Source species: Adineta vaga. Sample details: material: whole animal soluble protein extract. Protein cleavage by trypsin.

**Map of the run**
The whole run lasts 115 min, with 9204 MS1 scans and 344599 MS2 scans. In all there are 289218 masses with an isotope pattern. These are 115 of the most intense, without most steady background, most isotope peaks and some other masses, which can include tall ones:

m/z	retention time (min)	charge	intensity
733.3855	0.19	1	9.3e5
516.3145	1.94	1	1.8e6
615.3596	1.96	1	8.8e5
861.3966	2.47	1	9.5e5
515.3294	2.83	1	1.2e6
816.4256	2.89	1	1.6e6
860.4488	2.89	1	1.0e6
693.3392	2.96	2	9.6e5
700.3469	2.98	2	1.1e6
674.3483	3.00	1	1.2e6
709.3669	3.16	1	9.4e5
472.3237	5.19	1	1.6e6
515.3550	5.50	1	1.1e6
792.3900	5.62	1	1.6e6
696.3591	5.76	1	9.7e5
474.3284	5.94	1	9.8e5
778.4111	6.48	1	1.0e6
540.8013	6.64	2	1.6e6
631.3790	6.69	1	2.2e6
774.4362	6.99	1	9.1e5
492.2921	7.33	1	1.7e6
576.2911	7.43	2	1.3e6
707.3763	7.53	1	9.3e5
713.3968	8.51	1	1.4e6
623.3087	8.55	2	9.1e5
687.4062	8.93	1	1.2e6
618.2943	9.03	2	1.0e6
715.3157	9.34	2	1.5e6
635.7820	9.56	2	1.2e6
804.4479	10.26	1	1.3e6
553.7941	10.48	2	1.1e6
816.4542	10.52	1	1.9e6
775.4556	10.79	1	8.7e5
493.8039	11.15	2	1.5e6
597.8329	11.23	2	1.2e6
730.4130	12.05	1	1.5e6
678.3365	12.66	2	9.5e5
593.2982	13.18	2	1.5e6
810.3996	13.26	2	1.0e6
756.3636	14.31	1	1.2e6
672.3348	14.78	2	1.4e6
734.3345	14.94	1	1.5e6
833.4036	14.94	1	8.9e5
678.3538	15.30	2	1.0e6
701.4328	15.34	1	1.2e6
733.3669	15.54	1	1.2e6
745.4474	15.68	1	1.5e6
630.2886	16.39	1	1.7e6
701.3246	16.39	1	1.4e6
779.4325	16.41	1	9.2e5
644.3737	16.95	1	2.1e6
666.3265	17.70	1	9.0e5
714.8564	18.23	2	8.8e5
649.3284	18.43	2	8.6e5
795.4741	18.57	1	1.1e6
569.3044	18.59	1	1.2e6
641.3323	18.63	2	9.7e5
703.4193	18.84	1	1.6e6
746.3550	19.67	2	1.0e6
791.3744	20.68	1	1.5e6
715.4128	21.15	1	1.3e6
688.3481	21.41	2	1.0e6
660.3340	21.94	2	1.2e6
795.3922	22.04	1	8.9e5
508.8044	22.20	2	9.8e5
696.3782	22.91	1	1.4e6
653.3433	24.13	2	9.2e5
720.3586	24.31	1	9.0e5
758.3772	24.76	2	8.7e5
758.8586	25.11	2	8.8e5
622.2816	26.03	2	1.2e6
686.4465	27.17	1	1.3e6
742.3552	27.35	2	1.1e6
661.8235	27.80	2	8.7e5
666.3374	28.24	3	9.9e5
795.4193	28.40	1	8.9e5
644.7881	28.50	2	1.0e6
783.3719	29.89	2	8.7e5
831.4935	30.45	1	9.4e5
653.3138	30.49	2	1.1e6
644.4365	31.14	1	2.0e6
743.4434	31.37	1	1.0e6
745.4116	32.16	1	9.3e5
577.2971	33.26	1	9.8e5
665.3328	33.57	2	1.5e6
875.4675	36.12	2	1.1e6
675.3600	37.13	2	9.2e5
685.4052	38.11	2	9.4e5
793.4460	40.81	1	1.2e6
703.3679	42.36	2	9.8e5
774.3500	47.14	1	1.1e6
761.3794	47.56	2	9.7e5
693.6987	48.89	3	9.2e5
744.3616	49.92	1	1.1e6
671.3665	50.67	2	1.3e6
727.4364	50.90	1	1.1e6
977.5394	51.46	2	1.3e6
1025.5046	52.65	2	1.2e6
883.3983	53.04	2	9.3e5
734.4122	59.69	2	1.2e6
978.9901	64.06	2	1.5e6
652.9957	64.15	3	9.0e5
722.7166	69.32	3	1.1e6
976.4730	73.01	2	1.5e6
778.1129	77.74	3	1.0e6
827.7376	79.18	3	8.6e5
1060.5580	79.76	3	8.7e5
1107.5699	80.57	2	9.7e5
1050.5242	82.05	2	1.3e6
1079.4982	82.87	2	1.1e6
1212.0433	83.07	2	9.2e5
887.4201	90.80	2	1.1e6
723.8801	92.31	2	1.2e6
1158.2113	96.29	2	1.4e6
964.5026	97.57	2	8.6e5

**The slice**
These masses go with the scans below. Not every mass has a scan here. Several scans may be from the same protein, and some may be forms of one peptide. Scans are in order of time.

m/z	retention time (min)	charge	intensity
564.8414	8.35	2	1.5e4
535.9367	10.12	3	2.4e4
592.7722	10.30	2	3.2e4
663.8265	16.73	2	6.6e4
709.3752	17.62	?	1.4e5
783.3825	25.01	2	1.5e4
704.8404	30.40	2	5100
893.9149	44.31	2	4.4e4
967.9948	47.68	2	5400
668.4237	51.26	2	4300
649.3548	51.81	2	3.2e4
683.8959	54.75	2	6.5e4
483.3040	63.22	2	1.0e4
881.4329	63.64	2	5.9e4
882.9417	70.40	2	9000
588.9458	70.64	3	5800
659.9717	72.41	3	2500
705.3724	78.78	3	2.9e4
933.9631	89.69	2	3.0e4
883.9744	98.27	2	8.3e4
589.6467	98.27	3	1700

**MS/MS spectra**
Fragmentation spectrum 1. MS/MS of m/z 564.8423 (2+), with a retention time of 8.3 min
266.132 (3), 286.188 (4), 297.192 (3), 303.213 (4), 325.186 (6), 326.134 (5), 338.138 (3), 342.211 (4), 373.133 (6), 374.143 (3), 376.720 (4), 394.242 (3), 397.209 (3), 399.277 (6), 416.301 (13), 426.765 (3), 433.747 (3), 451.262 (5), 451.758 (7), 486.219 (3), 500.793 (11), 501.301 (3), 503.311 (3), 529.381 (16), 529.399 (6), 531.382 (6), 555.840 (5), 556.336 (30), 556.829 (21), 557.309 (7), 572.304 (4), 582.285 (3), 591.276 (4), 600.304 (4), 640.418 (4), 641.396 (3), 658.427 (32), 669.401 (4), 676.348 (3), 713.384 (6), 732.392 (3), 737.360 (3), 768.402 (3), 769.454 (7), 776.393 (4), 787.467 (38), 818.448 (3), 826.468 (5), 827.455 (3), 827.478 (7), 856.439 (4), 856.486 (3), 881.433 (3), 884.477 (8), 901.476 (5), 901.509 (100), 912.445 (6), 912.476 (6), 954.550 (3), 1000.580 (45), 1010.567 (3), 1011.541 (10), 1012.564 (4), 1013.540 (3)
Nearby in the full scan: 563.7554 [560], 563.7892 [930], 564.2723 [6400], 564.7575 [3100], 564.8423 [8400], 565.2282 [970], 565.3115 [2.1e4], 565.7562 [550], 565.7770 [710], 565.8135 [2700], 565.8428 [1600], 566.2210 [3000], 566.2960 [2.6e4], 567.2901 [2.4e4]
Putative peptide: KVNEEILKR, high
Explained peaks: y2-NH3 286.19 | y2 303.21 | b3-NH3 325.19 | b3 342.21 | NEE internal 373.13 | y6++ 394.24 | y3-NH3 399.28 | y3 416.30 | y7++ 451.26 | NEEI internal 486.22 | y8++ 500.79 | y4 529.38 | p-H2O++ 555.84 | p-NH3++ 556.34 | a5 572.30 | b5-H2O 582.29 | b5 600.30 | y5-H2O 640.42 | y5-NH3 641.40 | y5 658.43 | b6 713.38 | y6-H2O 769.45 | y6 787.47 | b7 826.47 | y7-NH3 884.48 | y7 901.51 | b8 954.55 | y8 1000.58

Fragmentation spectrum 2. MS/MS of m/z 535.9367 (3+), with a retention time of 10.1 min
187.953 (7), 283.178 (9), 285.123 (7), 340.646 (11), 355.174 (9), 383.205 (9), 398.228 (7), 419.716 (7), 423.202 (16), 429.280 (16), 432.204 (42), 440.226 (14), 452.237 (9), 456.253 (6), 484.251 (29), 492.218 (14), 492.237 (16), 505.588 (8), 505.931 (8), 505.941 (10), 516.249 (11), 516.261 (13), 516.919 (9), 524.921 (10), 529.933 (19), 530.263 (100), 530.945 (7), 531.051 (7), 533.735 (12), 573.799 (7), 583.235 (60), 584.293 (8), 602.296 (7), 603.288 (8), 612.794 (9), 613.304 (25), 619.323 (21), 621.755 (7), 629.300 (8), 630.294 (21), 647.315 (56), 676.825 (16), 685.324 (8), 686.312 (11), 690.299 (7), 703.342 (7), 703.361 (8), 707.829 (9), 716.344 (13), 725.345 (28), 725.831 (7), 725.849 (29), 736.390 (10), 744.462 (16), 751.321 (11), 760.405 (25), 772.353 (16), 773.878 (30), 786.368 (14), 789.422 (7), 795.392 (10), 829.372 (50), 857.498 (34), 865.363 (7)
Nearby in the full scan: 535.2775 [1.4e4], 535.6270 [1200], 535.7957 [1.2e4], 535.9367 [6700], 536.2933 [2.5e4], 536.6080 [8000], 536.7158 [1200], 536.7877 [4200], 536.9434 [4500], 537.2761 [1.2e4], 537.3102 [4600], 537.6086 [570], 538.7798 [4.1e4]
Putative peptide: RPETYIGSNRPC[+57.0215]R, high
Explained peaks: b3 383.21 | y3 432.20 | b4 484.25 | p-H2O+++ 529.93 | p-NH3+++ 530.26 | a5 619.32 | b5-H2O 629.30 | b5-NH3 630.29 | b5 647.32 | y11++ 676.83 | y5-NH3 685.32 | b12-NH3++ 707.83 | b12++ 716.34 | y12++ 725.35 | y12++ iso1 725.85 | b6 760.41 | y6-NH3 772.35 | y7-NH3 829.37

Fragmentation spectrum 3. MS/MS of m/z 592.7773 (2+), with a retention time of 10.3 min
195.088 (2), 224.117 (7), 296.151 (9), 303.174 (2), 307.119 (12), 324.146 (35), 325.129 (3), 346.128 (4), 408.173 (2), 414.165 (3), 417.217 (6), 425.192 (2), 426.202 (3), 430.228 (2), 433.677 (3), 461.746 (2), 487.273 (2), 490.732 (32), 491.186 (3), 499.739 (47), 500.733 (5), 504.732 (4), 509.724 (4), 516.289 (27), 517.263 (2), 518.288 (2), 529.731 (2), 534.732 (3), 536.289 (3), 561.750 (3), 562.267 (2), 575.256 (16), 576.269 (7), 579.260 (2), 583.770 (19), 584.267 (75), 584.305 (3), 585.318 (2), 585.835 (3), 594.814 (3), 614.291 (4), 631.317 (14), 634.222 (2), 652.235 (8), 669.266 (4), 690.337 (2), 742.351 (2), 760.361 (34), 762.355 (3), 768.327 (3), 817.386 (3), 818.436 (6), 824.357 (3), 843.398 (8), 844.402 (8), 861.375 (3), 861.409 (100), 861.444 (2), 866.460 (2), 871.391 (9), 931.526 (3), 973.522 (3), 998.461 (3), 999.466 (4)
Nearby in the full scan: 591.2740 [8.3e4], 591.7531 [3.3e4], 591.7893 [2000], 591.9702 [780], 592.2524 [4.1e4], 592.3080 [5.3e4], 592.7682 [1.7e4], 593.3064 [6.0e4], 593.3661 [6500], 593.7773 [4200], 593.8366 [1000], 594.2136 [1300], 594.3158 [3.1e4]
Putative peptide: WHTEDVNQR, high
Explained peaks: a2 296.15 | y2 303.17 | b2 324.15 | y3 417.22 | b3 425.19 | y8-H2O++ 490.73 | y8++ 499.74 | y4 516.29 | p-H2O++ 583.77 | p-NH3++ 584.27 | y5-NH3 614.29 | y5 631.32 | b5 669.27 | y6-H2O 742.35 | y6 760.36 | b6 768.33 | y7-H2O 843.40 | y7-H2O iso1 844.40 | y7 861.41 | y8 998.46

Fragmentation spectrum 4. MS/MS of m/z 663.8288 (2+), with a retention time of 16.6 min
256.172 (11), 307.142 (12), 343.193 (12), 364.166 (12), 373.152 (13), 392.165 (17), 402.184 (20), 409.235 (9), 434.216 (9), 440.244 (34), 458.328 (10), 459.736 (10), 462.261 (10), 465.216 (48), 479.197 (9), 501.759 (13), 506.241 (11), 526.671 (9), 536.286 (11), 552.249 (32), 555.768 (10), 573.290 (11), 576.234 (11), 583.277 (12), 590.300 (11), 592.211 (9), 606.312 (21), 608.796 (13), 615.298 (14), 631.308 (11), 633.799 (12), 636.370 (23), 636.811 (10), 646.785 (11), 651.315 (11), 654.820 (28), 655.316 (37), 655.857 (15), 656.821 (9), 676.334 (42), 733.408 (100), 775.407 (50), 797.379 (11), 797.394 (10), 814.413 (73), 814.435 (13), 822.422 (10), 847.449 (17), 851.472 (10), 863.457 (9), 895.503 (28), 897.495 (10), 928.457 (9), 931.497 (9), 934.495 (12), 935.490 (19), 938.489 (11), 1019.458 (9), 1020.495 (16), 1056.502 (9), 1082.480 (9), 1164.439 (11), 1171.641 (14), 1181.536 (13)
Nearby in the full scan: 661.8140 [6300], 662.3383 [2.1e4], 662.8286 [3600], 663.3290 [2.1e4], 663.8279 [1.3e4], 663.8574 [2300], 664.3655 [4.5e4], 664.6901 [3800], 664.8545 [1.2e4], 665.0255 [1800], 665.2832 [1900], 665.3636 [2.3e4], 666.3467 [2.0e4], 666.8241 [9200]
Putative peptide: RAYDVAVSTGC[+57.0215]K, high
Explained peaks: y2 307.14 | y3 364.17 | y4 465.22 | b10-H2O++ 501.76 | b4 506.24 | y5 552.25 | y6 651.32 | p-H2O++ 654.82 | p-NH3++ 655.32 | b6 676.33 | b7 775.41 | b10 1020.50 | y10-NH3 1082.48

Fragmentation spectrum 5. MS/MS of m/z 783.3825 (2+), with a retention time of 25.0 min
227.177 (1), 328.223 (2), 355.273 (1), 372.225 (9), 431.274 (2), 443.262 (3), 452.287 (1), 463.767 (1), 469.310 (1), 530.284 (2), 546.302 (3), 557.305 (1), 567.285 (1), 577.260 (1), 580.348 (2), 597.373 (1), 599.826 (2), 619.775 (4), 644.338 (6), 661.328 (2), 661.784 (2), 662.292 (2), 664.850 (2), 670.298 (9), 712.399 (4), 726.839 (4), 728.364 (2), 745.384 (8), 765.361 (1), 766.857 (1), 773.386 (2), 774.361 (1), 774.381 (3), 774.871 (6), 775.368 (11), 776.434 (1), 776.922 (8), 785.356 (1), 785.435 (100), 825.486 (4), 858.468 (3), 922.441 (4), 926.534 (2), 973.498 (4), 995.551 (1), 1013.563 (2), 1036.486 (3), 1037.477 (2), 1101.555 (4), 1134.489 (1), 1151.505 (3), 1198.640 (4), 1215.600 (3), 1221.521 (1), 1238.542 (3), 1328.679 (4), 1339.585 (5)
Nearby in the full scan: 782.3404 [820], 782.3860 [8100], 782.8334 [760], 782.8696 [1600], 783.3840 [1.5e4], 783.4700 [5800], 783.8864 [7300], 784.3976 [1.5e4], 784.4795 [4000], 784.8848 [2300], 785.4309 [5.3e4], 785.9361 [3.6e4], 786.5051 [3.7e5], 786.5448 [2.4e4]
Putative peptide: LLTSDNFNDDQKR, high
Explained peaks: b2 227.18 | b3 328.22 | y3 431.27 | b5 530.28 | y4 546.30 | y10++ 619.78 | y5 661.33 | y11-NH3++ 661.78 | y11++ 670.30 | y12++ 726.84 | b7-H2O 773.39 | b7-NH3 774.36 | p-H2O++ 774.38 | p-NH3++ 774.87 | y6 775.37 | y7 922.44 | y8 1036.49 | y9-NH3 1134.49 | y9 1151.51 | y10-NH3 1221.52 | y10 1238.54 | y11 1339.59

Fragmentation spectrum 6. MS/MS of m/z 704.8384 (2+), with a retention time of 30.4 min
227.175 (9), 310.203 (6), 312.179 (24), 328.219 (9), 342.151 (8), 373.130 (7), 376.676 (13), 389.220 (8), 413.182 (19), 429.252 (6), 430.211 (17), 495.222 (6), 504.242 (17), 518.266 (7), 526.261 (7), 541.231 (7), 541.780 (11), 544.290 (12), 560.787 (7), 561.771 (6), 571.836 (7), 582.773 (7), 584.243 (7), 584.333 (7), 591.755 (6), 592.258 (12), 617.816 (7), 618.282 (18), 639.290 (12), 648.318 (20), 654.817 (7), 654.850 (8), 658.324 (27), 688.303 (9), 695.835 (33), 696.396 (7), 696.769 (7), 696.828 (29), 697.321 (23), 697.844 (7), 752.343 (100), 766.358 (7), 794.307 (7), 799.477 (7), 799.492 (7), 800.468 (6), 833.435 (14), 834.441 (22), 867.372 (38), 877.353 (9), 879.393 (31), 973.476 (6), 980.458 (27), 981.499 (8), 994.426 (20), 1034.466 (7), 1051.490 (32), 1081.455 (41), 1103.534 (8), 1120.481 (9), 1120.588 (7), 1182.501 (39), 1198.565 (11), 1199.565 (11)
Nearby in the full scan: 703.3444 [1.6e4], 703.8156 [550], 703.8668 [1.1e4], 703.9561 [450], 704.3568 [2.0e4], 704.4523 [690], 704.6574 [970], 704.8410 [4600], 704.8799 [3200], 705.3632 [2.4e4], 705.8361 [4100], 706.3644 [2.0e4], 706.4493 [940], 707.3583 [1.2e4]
Putative peptide: LLTSDNFNDNQK, high
Explained peaks: b2 227.18 | b3 328.22 | y3 389.22 | y4 504.24 | y9++ 541.23 | y10++ 591.76 | y5 618.28 | y11-H2O++ 639.29 | p-H2O++ 695.84 | y7 879.39 | y8 994.43 | y9 1081.46 | y10 1182.50

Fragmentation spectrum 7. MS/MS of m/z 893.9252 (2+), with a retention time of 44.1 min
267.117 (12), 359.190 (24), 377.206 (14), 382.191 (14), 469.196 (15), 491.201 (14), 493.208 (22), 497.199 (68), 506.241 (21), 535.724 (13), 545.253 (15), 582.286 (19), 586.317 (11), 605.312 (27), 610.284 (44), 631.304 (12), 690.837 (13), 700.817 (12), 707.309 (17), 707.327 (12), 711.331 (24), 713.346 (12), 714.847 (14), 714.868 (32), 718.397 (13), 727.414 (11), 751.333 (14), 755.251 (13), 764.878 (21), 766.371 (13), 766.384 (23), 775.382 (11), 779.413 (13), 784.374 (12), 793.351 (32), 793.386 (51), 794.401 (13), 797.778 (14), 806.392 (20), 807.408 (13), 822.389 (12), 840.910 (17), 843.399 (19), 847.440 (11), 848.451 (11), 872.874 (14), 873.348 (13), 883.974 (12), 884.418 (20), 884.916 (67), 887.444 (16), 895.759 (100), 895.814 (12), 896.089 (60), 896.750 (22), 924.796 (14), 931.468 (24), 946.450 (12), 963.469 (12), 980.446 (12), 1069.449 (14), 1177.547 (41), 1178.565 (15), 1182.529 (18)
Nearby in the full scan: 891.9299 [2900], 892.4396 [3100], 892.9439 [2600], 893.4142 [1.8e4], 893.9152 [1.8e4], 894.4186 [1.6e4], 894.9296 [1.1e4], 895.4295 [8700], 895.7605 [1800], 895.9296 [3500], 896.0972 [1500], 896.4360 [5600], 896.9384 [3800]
Putative peptide: NSQYC[+57.0215]TLIVTEGDSAK selected as M+1, very low; else HTSSSSSHRIPSSSSSR, very low
Different peptides fit this precursor.
Explained peaks (best match): b4 493.21 | y7 707.33 | y14-NH3++ 784.37 | y8 806.39 | p-H2O++ 884.42 | p-NH3++ 884.92 | b8 980.45

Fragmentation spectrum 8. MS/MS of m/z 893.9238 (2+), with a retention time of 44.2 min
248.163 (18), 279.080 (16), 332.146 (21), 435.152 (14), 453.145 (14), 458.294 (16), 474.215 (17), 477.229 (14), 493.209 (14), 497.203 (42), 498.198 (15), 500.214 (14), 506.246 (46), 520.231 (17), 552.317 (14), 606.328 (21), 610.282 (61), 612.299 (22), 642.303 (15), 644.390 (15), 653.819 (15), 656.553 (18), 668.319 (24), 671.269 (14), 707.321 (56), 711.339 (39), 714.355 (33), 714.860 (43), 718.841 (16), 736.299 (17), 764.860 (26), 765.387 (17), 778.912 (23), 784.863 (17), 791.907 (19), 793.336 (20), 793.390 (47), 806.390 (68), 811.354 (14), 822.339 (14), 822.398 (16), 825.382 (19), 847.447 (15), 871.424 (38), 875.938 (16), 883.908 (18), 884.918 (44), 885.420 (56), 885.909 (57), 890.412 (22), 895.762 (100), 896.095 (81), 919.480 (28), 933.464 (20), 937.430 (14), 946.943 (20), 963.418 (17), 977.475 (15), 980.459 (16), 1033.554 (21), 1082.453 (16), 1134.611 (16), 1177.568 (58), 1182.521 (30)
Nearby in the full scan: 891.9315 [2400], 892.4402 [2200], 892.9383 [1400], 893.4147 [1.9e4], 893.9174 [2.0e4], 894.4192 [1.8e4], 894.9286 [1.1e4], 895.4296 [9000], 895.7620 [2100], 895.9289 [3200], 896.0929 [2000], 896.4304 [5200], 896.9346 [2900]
Putative peptide: NSQYC[+57.0215]TLIVTEGDSAK selected as M+1, medium
Explained peaks: y5 477.23 | b4 493.21 | y7 707.32 | y8 806.39 | p-NH3++ 884.92 | p-NH3++ iso1 885.42 | y9 919.48 | b8-NH3 963.42 | b8 980.46

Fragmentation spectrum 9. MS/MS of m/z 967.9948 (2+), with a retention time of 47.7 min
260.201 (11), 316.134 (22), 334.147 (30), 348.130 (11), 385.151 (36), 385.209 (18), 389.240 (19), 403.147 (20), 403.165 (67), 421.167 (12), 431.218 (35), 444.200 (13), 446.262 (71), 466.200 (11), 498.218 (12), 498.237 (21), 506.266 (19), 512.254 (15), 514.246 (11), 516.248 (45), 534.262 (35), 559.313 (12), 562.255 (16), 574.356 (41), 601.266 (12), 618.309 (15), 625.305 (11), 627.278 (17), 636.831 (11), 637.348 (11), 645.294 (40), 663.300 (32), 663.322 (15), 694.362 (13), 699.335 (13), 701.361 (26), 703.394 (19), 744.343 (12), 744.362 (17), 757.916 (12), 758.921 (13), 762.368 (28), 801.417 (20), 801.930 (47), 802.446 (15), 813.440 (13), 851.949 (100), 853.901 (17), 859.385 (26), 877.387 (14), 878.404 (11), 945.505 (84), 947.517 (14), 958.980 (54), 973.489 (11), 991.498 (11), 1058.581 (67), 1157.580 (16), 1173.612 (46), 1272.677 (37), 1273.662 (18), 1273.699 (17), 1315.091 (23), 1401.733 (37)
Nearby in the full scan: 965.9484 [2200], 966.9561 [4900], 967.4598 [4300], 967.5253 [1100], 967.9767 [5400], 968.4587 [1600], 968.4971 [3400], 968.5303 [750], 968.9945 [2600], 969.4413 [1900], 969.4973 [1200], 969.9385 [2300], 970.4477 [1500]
Putative peptide: TMTSIEVDINQEKGEIK, high
Explained peaks: y2 260.20 | b3-H2O 316.13 | b3 334.15 | y3 389.24 | b4-H2O 403.17 | b4 421.17 | y4 446.26 | a5 506.27 | b5-H2O 516.25 | b5 534.26 | y5 574.36 | y11++ 636.83 | b6-H2O 645.29 | b6 663.30 | y12++ 701.36 | y6 703.39 | b7-H2O 744.36 | y13++ 757.92 | b7 762.37 | y14++ 801.42 | y7-H2O 813.44 | y15++ 851.95 | b8-H2O 859.39 | b8 877.39 | y8 945.51 | p-H2O++ 958.98 | y9 1058.58 | y10 1173.61 | y11 1272.68 | y12 1401.73

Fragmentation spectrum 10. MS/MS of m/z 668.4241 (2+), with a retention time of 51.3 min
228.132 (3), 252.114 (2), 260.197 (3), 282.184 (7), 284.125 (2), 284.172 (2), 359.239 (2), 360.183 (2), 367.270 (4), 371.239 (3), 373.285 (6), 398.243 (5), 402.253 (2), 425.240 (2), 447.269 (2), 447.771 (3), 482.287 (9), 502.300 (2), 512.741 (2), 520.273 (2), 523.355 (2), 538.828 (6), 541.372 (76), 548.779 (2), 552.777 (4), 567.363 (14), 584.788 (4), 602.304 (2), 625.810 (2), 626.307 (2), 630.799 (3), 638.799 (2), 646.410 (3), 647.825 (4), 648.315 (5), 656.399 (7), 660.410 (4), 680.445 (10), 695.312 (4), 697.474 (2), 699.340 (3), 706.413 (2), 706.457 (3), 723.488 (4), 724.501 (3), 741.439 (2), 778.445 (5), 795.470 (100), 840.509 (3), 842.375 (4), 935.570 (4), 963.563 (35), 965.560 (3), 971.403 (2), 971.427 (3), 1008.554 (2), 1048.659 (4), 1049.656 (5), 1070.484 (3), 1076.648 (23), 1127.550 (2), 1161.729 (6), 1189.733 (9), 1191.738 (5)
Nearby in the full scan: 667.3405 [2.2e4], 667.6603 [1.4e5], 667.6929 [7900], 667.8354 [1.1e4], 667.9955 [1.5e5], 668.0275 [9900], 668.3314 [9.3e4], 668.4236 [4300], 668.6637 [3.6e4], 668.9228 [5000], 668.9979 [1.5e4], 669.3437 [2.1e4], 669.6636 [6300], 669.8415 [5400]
Putative peptide: RITPVIDPALIK, high
Explained peaks: y2 260.20 | PAL internal 282.18 | DPA internal 284.13 | b3 371.24 | y3 373.29 | b7++ 398.24 | PVID internal 425.24 | b9++ 482.29 | b10++ 538.83 | y5 541.37 | b5 567.36 | y6 656.40 | b6 680.45 | b7-NH3 778.45 | b7 795.47 | a9 935.57 | b9 963.56 | a10 1048.66 | a10 iso1 1049.66 | b10 1076.65 | y11-H2O 1161.73 | b11 1189.73

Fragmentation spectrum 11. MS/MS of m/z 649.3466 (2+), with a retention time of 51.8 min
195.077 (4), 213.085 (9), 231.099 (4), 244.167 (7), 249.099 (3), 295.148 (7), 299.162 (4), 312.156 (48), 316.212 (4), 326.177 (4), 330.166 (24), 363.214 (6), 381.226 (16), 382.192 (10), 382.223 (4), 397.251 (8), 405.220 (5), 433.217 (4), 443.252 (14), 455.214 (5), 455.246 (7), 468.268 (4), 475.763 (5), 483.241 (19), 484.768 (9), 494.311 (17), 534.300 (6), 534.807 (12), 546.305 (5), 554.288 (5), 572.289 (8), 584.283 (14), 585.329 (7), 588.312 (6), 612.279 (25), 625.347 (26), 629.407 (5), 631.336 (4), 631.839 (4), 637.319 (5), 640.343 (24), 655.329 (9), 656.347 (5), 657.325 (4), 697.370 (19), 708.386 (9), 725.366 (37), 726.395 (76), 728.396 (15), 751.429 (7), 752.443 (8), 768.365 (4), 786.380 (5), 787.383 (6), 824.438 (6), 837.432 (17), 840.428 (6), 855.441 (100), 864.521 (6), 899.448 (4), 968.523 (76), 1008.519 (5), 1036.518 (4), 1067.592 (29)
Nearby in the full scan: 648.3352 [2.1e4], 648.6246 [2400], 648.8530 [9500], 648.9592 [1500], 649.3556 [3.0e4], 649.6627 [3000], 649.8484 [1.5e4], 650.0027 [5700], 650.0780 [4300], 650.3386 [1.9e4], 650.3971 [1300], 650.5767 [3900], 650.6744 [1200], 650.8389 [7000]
Putative peptide: ETVLETMLHPK, high
Explained peaks: b2-H2O 213.09 | b2 231.10 | y2 244.17 | b3-H2O 312.16 | b3 330.17 | y3-H2O 363.21 | y3 381.23 | MLH internal 382.19 | b4 443.25 | y8-H2O++ 475.76 | TMLH internal 483.24 | y8++ 484.77 | y4 494.31 | y9++ 534.30 | b5-H2O 554.29 | b5 572.29 | y5 625.35 | p-H2O++ 640.34 | b6-H2O 655.33 | y6-H2O 708.39 | y6 726.40 | b7-H2O 786.38 | y7-H2O 837.43 | y7 855.44 | b8-H2O 899.45 | y8 968.52 | b9-H2O 1036.52 | y9 1067.59

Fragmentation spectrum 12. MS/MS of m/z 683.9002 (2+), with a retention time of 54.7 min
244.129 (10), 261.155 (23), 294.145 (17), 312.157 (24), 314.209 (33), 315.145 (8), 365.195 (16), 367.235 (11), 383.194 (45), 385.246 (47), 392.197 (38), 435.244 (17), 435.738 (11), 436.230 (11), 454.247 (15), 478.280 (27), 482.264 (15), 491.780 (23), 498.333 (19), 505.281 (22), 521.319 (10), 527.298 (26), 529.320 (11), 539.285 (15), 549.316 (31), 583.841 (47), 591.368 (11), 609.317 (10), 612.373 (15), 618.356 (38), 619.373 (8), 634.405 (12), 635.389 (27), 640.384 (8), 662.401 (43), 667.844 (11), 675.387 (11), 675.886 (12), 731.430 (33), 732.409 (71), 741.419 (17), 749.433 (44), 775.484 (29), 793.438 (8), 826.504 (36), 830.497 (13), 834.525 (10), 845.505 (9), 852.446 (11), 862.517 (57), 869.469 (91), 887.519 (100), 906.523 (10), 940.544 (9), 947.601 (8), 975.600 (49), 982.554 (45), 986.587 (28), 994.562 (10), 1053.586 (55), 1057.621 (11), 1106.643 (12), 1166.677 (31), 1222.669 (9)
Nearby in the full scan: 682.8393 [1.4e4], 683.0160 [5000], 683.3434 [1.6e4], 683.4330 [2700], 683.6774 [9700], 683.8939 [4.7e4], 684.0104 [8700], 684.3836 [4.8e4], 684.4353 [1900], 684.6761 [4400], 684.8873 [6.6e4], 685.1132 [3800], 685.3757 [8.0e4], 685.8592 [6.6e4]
Putative peptide: SIIALHNLIMNK, high
Explained peaks: y2-NH3 244.13 | y2 261.16 | b3 314.21 | LHN internal 365.20 | b4-H2O 367.24 | b4 385.25 | y3 392.20 | ALHN internal 436.23 | LHNL internal 478.28 | y8++ 491.78 | b5 498.33 | y4 505.28 | y9++ 527.30 | y10++ 583.84 | b6 635.39 | y11++ 640.38 | p-NH3++ 675.39 | p-NH3++ iso1 675.89 | y6 732.41 | b7 749.43 | a8 834.53 | y7-NH3 852.45 | b8 862.52 | y7 869.47 | a9 947.60 | b9 975.60 | y8 982.55 | y9 1053.59 | b10 1106.64 | y10 1166.68

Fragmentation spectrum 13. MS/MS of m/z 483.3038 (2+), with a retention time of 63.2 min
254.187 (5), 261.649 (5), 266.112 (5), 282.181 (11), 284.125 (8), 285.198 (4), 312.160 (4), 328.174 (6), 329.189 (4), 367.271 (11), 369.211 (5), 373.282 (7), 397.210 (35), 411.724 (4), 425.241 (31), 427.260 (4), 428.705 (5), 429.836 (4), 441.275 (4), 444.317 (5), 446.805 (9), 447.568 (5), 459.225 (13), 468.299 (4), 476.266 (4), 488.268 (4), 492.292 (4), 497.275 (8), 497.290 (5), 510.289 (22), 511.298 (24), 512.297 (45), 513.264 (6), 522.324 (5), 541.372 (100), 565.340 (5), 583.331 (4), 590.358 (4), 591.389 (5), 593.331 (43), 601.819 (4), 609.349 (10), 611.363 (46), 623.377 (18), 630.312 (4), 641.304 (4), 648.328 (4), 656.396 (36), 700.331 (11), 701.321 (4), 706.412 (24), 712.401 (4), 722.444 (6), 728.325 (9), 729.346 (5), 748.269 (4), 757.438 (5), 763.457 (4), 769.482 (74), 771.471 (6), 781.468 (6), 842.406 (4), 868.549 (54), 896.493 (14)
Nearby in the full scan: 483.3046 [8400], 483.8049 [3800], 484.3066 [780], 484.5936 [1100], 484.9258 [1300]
Against scan 10, the neutral mass is about 370.24 Da lighter. Shared peaks include that scan's y3, y5 and y6. Moved by the same mass: scan 10's b7 to 425.24 (b4 here), b9 to 593.33 (b6 here), b10 to 706.41 (b7 here).
Putative peptide: PVIDPALIK, high
Explained peaks: PAL internal 282.18 | DPA internal 284.13 | y3 373.28 | IDPA internal 397.21 | b4 425.24 | y4 444.32 | y5 541.37 | b6 593.33 | y6 656.40 | b7 706.41 | y7 769.48 | y8 868.55

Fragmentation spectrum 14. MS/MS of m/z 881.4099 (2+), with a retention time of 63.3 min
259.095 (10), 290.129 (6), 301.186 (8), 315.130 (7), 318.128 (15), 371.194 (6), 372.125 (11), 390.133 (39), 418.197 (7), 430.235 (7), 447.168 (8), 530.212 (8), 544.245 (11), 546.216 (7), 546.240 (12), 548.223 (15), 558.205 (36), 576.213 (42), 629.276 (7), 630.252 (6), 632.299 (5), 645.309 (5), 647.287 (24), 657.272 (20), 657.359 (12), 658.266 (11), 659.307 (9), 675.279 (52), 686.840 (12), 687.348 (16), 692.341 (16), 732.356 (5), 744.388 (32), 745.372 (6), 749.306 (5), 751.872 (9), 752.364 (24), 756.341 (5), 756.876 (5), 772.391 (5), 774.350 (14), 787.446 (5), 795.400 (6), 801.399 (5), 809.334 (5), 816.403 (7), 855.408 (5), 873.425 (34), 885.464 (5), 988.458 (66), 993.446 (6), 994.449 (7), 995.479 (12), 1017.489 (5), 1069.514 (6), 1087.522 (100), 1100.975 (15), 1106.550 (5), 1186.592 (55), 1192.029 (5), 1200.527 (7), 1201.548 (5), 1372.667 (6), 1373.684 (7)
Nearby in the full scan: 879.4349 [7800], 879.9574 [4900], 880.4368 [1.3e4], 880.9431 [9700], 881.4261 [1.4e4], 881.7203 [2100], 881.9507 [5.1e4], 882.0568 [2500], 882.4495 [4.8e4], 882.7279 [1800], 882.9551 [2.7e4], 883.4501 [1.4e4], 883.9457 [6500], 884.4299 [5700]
Putative peptide: EEMWVVDESNIEGPK, high
Explained peaks: b2 259.10 | MW-CO internal 290.13 | y3 301.19 | MW internal 318.13 | b3-H2O 372.13 | b3 390.13 | y4 430.24 | EMW internal 447.17 | EMWV internal 546.24 | b4-H2O 558.21 | b4 576.21 | a5 647.29 | b5-H2O 657.27 | y6 657.36 | b5 675.28 | y12++ 686.84 | y7 744.39 | y13++ 752.36 | b6-H2O 756.34 | b6 774.35 | y8-H2O 855.41 | y8 873.43 | y9 988.46 | y10-H2O 1069.51 | y10 1087.52 | y11 1186.59 | y12 1372.67

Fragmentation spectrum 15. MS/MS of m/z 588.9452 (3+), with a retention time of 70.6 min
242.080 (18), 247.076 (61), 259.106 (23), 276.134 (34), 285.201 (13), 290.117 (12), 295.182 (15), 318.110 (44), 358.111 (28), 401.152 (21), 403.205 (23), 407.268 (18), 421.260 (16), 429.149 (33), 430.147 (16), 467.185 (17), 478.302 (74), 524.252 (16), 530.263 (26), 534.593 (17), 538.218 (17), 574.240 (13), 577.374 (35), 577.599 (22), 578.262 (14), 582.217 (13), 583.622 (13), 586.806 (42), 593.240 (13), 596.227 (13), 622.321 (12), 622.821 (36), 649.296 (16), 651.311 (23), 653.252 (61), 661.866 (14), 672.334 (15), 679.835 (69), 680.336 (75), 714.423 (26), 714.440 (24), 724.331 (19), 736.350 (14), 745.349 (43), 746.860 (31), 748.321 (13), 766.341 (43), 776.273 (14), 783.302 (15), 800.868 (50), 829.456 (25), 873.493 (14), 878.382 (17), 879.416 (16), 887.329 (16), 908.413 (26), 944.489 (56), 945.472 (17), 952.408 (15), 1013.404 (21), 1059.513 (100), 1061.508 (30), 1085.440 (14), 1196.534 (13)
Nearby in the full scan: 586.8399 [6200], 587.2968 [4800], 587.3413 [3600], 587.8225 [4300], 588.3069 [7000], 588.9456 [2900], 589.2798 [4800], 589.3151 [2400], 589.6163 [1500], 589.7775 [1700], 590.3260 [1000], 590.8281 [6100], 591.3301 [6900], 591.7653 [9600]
Putative peptide: FQMDALDDDHVALFK, high
Explained peaks: b2-NH3 259.11 | b2 276.13 | MDA internal 318.11 | y3 407.27 | HVAL internal 421.26 | y4 478.30 | y9++ 530.26 | y5 577.37 | y10++ 586.81 | b5 593.24 | y11++ 622.32 | y12++ 679.84 | y12++ iso1 680.34 | y6 714.42 | y13-H2O++ 736.35 | y13++ 745.35 | b14-H2O++ 800.87 | y7 829.46 | y8 944.49 | y9 1059.51

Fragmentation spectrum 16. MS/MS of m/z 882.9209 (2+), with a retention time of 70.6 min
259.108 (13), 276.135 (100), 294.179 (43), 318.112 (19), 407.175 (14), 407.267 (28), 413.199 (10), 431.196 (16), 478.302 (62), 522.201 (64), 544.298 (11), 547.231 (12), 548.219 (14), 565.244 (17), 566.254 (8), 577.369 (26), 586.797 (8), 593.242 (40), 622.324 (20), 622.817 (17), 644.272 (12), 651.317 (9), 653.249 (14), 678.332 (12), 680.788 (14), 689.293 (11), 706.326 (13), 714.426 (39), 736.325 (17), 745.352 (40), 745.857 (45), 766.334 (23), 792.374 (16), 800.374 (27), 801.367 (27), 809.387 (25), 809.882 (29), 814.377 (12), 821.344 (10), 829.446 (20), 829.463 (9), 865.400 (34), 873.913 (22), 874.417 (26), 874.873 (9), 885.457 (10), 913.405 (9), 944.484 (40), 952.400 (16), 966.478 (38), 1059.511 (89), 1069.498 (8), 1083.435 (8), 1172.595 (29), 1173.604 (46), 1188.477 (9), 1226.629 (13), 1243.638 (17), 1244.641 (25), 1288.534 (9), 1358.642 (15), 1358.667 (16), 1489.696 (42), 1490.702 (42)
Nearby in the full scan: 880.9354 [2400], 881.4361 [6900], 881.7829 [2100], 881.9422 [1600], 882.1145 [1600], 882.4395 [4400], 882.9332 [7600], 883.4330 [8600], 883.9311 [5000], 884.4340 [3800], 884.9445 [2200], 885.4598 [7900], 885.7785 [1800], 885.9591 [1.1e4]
Same neutral mass as scan 15, in a different charge state and at about the same time. Recurring here: scan 15's y5, y6, y7, y8, y9, y10++, y11++ and y13++.
Putative peptide: FQMDALDDDHVALFK, high
Explained peaks: b2-NH3 259.11 | b2 276.14 | y2 294.18 | MDA internal 318.11 | b3 407.18 | y3 407.27 | MDAL internal 431.20 | y4 478.30 | b4 522.20 | a5 565.24 | y5 577.37 | y10++ 586.80 | b5 593.24 | y11++ 622.32 | b11++ 644.27 | a6 678.33 | b6-NH3 689.29 | b6 706.33 | y6 714.43 | b13++ 736.33 | y13++ 745.35 | y13++ iso1 745.86 | y14-H2O++ 800.37 | b14-NH3++ 801.37 | y14++ 809.39 | y14++ iso1 809.88 | b7 821.34 | y7 829.46 | p-H2O++ 873.91 | p-NH3++ 874.42 | y8 944.48 | y9 1059.51 | y10 1172.60 | b10 1188.48 | y11-NH3 1226.63 | y11 1243.64 | y11 iso1 1244.64 | y12 1358.67 | y13 1489.70 | y13 iso1 1490.70

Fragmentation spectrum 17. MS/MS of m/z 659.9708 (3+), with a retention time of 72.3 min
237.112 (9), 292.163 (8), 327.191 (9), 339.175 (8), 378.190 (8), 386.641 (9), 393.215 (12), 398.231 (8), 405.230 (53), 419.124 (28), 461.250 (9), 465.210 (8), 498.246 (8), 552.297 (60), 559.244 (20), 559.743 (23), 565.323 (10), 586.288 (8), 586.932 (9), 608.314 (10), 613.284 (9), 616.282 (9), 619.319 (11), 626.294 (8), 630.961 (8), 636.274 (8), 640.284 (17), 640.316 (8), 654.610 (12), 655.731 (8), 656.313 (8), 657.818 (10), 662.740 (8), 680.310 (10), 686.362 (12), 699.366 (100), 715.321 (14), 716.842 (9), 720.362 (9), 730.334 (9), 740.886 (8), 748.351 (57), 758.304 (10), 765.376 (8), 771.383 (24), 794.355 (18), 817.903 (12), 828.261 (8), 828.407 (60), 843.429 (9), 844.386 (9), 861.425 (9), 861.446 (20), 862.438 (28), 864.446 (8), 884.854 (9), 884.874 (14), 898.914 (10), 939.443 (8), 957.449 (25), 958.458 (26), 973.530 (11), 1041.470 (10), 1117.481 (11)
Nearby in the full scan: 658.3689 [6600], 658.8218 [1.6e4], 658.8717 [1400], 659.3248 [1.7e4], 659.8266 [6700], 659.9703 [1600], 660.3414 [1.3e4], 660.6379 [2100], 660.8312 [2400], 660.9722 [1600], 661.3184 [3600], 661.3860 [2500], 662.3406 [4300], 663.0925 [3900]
Putative peptide: YKTPEEIC[+57.0215]EEFFMVR, high
Explained peaks: b2 292.16 | b3 393.22 | y3 405.23 | C[+57.0215]EE internal 419.12 | y4 552.30 | y8++ 559.24 | y8++ iso1 559.74 | b10++ 640.28 | y10++ 680.31 | y5 699.37 | a6 720.36 | b6-H2O 730.33 | b6 748.35 | PEEIC[+57.0215]E internal 758.30 | y6 828.41 | b7-H2O 843.43 | b7 861.43 | y14-H2O++ 898.91 | y7-H2O 939.44 | y7 957.45 | y7 iso1 958.46 | y8 1117.48

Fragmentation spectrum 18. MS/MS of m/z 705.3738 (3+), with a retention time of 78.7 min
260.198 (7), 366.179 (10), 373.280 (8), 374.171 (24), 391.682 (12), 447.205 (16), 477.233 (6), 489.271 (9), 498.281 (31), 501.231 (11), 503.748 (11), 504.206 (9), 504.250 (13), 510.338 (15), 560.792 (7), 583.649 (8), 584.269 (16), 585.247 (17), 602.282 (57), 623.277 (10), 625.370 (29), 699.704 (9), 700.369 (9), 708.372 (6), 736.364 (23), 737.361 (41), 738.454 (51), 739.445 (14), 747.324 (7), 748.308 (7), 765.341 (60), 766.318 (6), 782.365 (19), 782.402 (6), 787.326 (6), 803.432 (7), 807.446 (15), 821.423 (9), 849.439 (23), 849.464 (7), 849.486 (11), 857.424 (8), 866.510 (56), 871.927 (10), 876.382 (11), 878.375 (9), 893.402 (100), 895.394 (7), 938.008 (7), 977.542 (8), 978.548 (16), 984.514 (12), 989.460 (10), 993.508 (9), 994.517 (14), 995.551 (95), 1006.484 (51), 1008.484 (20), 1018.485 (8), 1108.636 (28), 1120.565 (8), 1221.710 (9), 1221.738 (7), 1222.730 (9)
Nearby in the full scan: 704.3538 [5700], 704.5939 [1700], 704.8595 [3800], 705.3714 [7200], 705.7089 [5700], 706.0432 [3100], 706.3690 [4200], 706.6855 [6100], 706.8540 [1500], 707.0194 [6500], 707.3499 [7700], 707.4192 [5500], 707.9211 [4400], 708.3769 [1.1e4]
Putative peptide: KNEETYQLLEQLDHILK, high
Explained peaks: y2 260.20 | LDH internal 366.18 | y3 373.28 | b6-H2O++ 374.17 | b7++ 447.21 | y8-H2O++ 489.27 | y8++ 498.28 | b4 501.23 | b8++ 503.75 | b8++ iso1 504.25 | y4 510.34 | b5-H2O 584.27 | b5-NH3 585.25 | b5 602.28 | y5 625.37 | p-NH3+++ 699.70 | b12-H2O++ 736.36 | y6 738.45 | b6-H2O 747.32 | b6-NH3 748.31 | b6 765.34 | y13++ 807.45 | y7-NH3 849.49 | y7 866.51 | b7-NH3 876.38 | b7 893.40 | y8-H2O 977.54 | b16++ 984.51 | b8-NH3 989.46 | y16++ 993.51 | y8 995.55 | b8 1006.48 | y9 1108.64 | y10 1221.71

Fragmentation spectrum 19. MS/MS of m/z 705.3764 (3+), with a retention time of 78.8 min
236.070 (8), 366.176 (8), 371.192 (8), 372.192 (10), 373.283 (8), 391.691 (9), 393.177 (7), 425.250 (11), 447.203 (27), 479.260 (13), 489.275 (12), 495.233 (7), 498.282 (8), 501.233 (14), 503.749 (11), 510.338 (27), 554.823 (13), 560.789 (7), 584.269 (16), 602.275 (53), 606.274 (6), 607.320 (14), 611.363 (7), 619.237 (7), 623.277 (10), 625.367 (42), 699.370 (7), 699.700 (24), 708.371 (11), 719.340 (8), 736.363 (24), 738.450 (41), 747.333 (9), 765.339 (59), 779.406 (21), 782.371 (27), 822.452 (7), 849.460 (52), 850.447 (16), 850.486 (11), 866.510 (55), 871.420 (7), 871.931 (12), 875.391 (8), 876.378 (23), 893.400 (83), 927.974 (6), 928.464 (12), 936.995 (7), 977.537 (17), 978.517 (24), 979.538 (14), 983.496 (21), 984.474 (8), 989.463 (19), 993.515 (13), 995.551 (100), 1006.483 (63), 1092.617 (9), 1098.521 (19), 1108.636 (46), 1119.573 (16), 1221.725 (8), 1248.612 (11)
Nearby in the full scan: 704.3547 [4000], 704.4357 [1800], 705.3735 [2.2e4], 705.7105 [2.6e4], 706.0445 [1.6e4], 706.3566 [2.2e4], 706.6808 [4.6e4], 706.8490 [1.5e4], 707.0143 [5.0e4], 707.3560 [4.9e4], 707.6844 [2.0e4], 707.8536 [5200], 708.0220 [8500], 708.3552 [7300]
The same precursor as scan 18 and at about the same time. Shared peaks include that scan's y5, y6, y7, y8, y8++, y9, y10 and y16++.
Putative peptide: KNEETYQLLEQLDHILK, high
Explained peaks: LDH internal 366.18 | LEQ internal 371.19 | b3 372.19 | y3 373.28 | TYQ internal 393.18 | y7-NH3++ 425.25 | b7++ 447.20 | LDHI internal 479.26 | y8-H2O++ 489.28 | b8-NH3++ 495.23 | y8++ 498.28 | b4 501.23 | b8++ 503.75 | y4 510.34 | y9++ 554.82 | b5-H2O 584.27 | b5 602.28 | y10++ 611.36 | y5 625.37 | p-H2O+++ 699.37 | p-NH3+++ 699.70 | b12-H2O++ 736.36 | y6 738.45 | b6-H2O 747.33 | b6 765.34 | y7 866.51 | b14++ 871.42 | b7-H2O 875.39 | b7-NH3 876.38 | b7 893.40 | b15++ 927.97 | y8-H2O 977.54 | y8-NH3 978.52 | b8-NH3 989.46 | y16++ 993.52 | y8 995.55 | b8 1006.48 | y9 1108.64 | b9 1119.57 | y10 1221.73 | b10 1248.61

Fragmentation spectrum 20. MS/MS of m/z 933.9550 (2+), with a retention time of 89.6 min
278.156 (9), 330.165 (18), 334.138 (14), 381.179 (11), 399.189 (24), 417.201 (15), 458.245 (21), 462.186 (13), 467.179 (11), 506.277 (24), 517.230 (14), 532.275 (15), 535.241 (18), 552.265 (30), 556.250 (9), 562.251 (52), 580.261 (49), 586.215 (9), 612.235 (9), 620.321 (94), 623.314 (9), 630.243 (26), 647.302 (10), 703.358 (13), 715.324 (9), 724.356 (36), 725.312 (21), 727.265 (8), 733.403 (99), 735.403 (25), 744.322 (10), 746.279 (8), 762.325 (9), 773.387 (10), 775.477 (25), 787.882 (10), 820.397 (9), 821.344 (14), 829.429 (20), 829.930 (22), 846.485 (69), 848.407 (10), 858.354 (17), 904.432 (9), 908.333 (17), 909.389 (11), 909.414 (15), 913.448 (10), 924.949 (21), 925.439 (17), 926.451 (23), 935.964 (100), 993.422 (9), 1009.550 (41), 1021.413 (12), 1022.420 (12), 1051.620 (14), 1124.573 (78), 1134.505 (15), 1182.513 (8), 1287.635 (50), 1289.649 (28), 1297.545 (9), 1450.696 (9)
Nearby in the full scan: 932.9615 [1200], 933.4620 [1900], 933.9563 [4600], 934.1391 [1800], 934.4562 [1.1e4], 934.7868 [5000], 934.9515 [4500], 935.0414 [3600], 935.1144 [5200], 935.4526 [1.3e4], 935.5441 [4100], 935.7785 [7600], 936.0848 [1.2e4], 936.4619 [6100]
Putative peptide: VDTTYYDYLINMSLR, high
Explained peaks: b4-H2O 399.19 | b4 417.20 | y4 506.28 | a5 552.27 | b5-H2O 562.25 | b5 580.26 | y5 620.32 | b6-H2O 725.31 | y6 733.40 | y7 846.49 | b7 858.35 | p-H2O++ 924.95 | p-NH3++ 925.44 | a8 993.42 | y8 1009.55 | b8 1021.41 | b8 iso1 1022.42 | y9 1124.57 | b9 1134.51 | y10 1287.64 | y11 1450.70

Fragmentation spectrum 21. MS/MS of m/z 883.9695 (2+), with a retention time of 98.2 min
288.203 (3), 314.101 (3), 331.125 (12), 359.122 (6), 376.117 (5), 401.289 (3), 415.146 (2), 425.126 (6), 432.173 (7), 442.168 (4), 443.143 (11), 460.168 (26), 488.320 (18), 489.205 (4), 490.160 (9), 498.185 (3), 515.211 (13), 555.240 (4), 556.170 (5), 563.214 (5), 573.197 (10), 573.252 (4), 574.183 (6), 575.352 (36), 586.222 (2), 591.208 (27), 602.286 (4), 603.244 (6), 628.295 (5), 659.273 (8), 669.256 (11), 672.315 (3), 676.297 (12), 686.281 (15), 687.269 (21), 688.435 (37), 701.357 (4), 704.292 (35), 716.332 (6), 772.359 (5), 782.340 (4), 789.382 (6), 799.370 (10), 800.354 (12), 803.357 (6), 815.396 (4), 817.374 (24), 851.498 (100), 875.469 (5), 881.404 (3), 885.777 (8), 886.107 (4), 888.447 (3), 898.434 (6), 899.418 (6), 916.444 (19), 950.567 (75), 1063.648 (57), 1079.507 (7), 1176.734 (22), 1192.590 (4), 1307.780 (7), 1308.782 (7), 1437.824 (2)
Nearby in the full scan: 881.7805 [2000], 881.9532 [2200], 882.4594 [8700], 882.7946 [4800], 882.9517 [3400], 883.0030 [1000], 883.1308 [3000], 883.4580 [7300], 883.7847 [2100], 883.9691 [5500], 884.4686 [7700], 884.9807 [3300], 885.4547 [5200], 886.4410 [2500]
Putative peptide: TNDEMLLVYLSSLIR, high
Explained peaks: y2 288.20 | b3-NH3 314.10 | b3 331.13 | NDE internal 359.12 | DEM internal 376.12 | y3 401.29 | a4 432.17 | b4-NH3 443.14 | b4 460.17 | y4 488.32 | DEML internal 489.21 | NDEM internal 490.16 | a5 563.21 | b5-H2O 573.20 | b5-NH3 574.18 | y5 575.35 | b5 591.21 | a6 676.30 | b6-H2O 686.28 | b6-NH3 687.27 | y6 688.44 | b6 704.29 | a7 789.38 | b7-H2O 799.37 | b7-NH3 800.35 | b7 817.37 | y7 851.50 | a8 888.45 | b8-H2O 898.43 | b8-NH3 899.42 | b8 916.44 | y8 950.57 | y9 1063.65 | b9 1079.51 | y10 1176.73 | b10 1192.59 | y11 1307.78 | y11 iso1 1308.78

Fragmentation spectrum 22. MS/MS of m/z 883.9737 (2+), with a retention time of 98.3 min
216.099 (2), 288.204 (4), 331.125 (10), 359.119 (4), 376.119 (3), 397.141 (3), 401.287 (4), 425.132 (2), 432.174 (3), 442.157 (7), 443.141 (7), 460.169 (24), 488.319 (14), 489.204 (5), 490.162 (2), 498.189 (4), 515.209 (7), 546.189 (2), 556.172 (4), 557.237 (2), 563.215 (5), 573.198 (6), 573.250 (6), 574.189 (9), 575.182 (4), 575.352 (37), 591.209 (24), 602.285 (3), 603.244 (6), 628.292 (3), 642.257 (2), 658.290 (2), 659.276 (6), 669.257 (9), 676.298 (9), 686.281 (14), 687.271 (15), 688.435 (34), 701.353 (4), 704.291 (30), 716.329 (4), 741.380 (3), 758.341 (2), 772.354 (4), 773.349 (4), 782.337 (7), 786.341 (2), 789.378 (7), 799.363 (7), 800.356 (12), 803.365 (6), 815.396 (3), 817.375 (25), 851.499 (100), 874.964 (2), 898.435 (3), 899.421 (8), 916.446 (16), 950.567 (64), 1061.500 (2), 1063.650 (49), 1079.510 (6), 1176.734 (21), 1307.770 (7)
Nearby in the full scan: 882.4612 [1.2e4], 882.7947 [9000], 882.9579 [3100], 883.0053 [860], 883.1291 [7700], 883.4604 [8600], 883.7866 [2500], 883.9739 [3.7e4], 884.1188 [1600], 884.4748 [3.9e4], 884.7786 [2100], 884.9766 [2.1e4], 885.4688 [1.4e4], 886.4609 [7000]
The same precursor as scan 21 and at about the same time. Shared peaks include that scan's y4, y5, y6, y7, y8, y9, y10 and y11.
Putative peptide: TNDEMLLVYLSSLIR, high
Explained peaks: b2 216.10 | y2 288.20 | b3 331.13 | NDE internal 359.12 | DEM internal 376.12 | y3 401.29 | a4 432.17 | b4-H2O 442.16 | b4-NH3 443.14 | b4 460.17 | y4 488.32 | DEML internal 489.20 | NDEM internal 490.16 | a5 563.22 | b5-H2O 573.20 | y5 575.35 | b5 591.21 | a6 676.30 | b6-H2O 686.28 | b6-NH3 687.27 | y6 688.44 | b6 704.29 | a7 789.38 | b7-H2O 799.36 | b7-NH3 800.36 | b7 817.38 | y7 851.50 | p-H2O++ 874.96 | b8-H2O 898.44 | b8-NH3 899.42 | b8 916.45 | y8 950.57 | b9-H2O 1061.50 | y9 1063.65 | b9 1079.51 | y10 1176.73 | y11 1307.77

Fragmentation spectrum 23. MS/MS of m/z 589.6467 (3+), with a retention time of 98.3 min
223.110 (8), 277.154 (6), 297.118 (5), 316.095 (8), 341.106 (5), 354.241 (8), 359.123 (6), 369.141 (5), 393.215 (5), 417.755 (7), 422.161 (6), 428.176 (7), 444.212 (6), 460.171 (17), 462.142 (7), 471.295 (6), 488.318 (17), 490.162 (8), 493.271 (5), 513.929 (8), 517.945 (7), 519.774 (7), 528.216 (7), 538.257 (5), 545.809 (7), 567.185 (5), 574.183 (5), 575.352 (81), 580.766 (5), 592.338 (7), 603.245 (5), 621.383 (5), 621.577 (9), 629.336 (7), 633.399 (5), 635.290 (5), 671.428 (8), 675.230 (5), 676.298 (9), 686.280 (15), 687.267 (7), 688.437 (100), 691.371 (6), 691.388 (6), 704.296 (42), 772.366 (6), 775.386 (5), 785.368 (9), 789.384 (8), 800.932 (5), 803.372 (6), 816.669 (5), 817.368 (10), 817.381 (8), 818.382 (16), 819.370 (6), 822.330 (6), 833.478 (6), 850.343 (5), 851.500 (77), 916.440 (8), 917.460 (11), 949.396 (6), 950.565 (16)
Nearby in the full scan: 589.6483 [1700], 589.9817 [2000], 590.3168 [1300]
The same neutral mass as scan 21, in a different charge state and at about the same time. The peaks in common include that scan's b6, b7, b8, y4, y5, y6, y7 and y8.
Putative peptide: TNDEMLLVYLSSLIR, high
Explained peaks: YL internal 277.15 | NDE internal 359.12 | b4 460.17 | y4-NH3 471.30 | y4 488.32 | NDEM internal 490.16 | b5-NH3 574.18 | y5 575.35 | a6 676.30 | b6-H2O 686.28 | b6-NH3 687.27 | y6 688.44 | b6 704.30 | a7 789.38 | b7 817.38 | y7-H2O 833.48 | y7 851.50 | b8 916.44 | y8 950.57

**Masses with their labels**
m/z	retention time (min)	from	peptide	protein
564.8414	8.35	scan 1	KVNEEILKR	a variant or close relative of DNA topoisomerase 2 (A0A815V8Y1)
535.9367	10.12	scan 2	RPETYIGSNRPC[+57.0215]R	DNA topoisomerase 2 (A0A815V8Y1)
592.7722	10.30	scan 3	WHTEDVNQR	a variant or close relative of DNA topoisomerase 2 (A0A815V8Y1)
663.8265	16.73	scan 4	RAYDVAVSTGC[+57.0215]K	DNA topoisomerase 2 (A0A815V8Y1)
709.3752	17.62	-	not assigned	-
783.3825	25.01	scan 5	LLTSDNFNDDQKR	DNA topoisomerase 2 (A0A815V8Y1)
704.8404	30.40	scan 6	LLTSDNFNDNQK	a variant or close relative of DNA topoisomerase 2 (A0A815V8Y1)
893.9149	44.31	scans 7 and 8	NSQYC[+57.0215]TLIVTEGDSAK selected as M+1 (uncertain)	a variant or close relative of DNA topoisomerase 2 (A0A815V8Y1), if the peptide is right
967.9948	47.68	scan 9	TMTSIEVDINQEKGEIK	DNA topoisomerase 2 (A0A815V8Y1)
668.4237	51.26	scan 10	RITPVIDPALIK	a variant or close relative of DNA topoisomerase 2 (A0A815V8Y1)
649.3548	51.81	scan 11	ETVLETMLHPK	a variant or close relative of DNA topoisomerase 2 (A0A815V8Y1)
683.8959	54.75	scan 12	SIIALHNLIMNK	26S proteasome non-ATPase regulatory subunit 7 (A0A814QWR9)
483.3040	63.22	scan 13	PVIDPALIK	a variant or close relative of DNA topoisomerase 2 (A0A815V8Y1)
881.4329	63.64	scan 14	EEMWVVDESNIEGPK	a variant or close relative of DNA topoisomerase 2 (A0A815V8Y1)
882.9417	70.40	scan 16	FQMDALDDDHVALFK	a variant or close relative of DNA topoisomerase 2 (A0A815V8Y1)
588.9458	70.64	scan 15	FQMDALDDDHVALFK	a variant or close relative of DNA topoisomerase 2 (A0A815V8Y1)
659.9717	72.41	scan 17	YKTPEEIC[+57.0215]EEFFMVR	a variant or close relative of DNA topoisomerase 2 (A0A815V8Y1)
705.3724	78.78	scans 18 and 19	KNEETYQLLEQLDHILK	DNA topoisomerase 2 (A0A815V8Y1)
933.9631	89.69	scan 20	VDTTYYDYLINMSLR	a variant or close relative of DNA topoisomerase 2 (A0A815V8Y1)
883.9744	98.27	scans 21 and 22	TNDEMLLVYLSSLIR	26S proteasome non-ATPase regulatory subunit 7 (A0A814QWR9)
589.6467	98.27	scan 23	TNDEMLLVYLSSLIR	26S proteasome non-ATPase regulatory subunit 7 (A0A814QWR9)

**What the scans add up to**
- Scans 1, 2, 3, 4, 5, 6, 9, 10, 11, 13, 14, 15, 16, 17, 18, 19 and 20: 15 peptides of DNA topoisomerase 2 (EDS130_LOCUS11442, A0A815V8Y1, Adineta ricciae) or of its close relatives. Scans 7 and 8 may belong here too.
- Scans 12, 21, 22 and 23: 2 peptides of 26S proteasome non-ATPase regulatory subunit 7 (XAT740_LOCUS19601, A0A814QWR9, Adineta ricciae). These scans cover residues 287-313 of its 359 residues.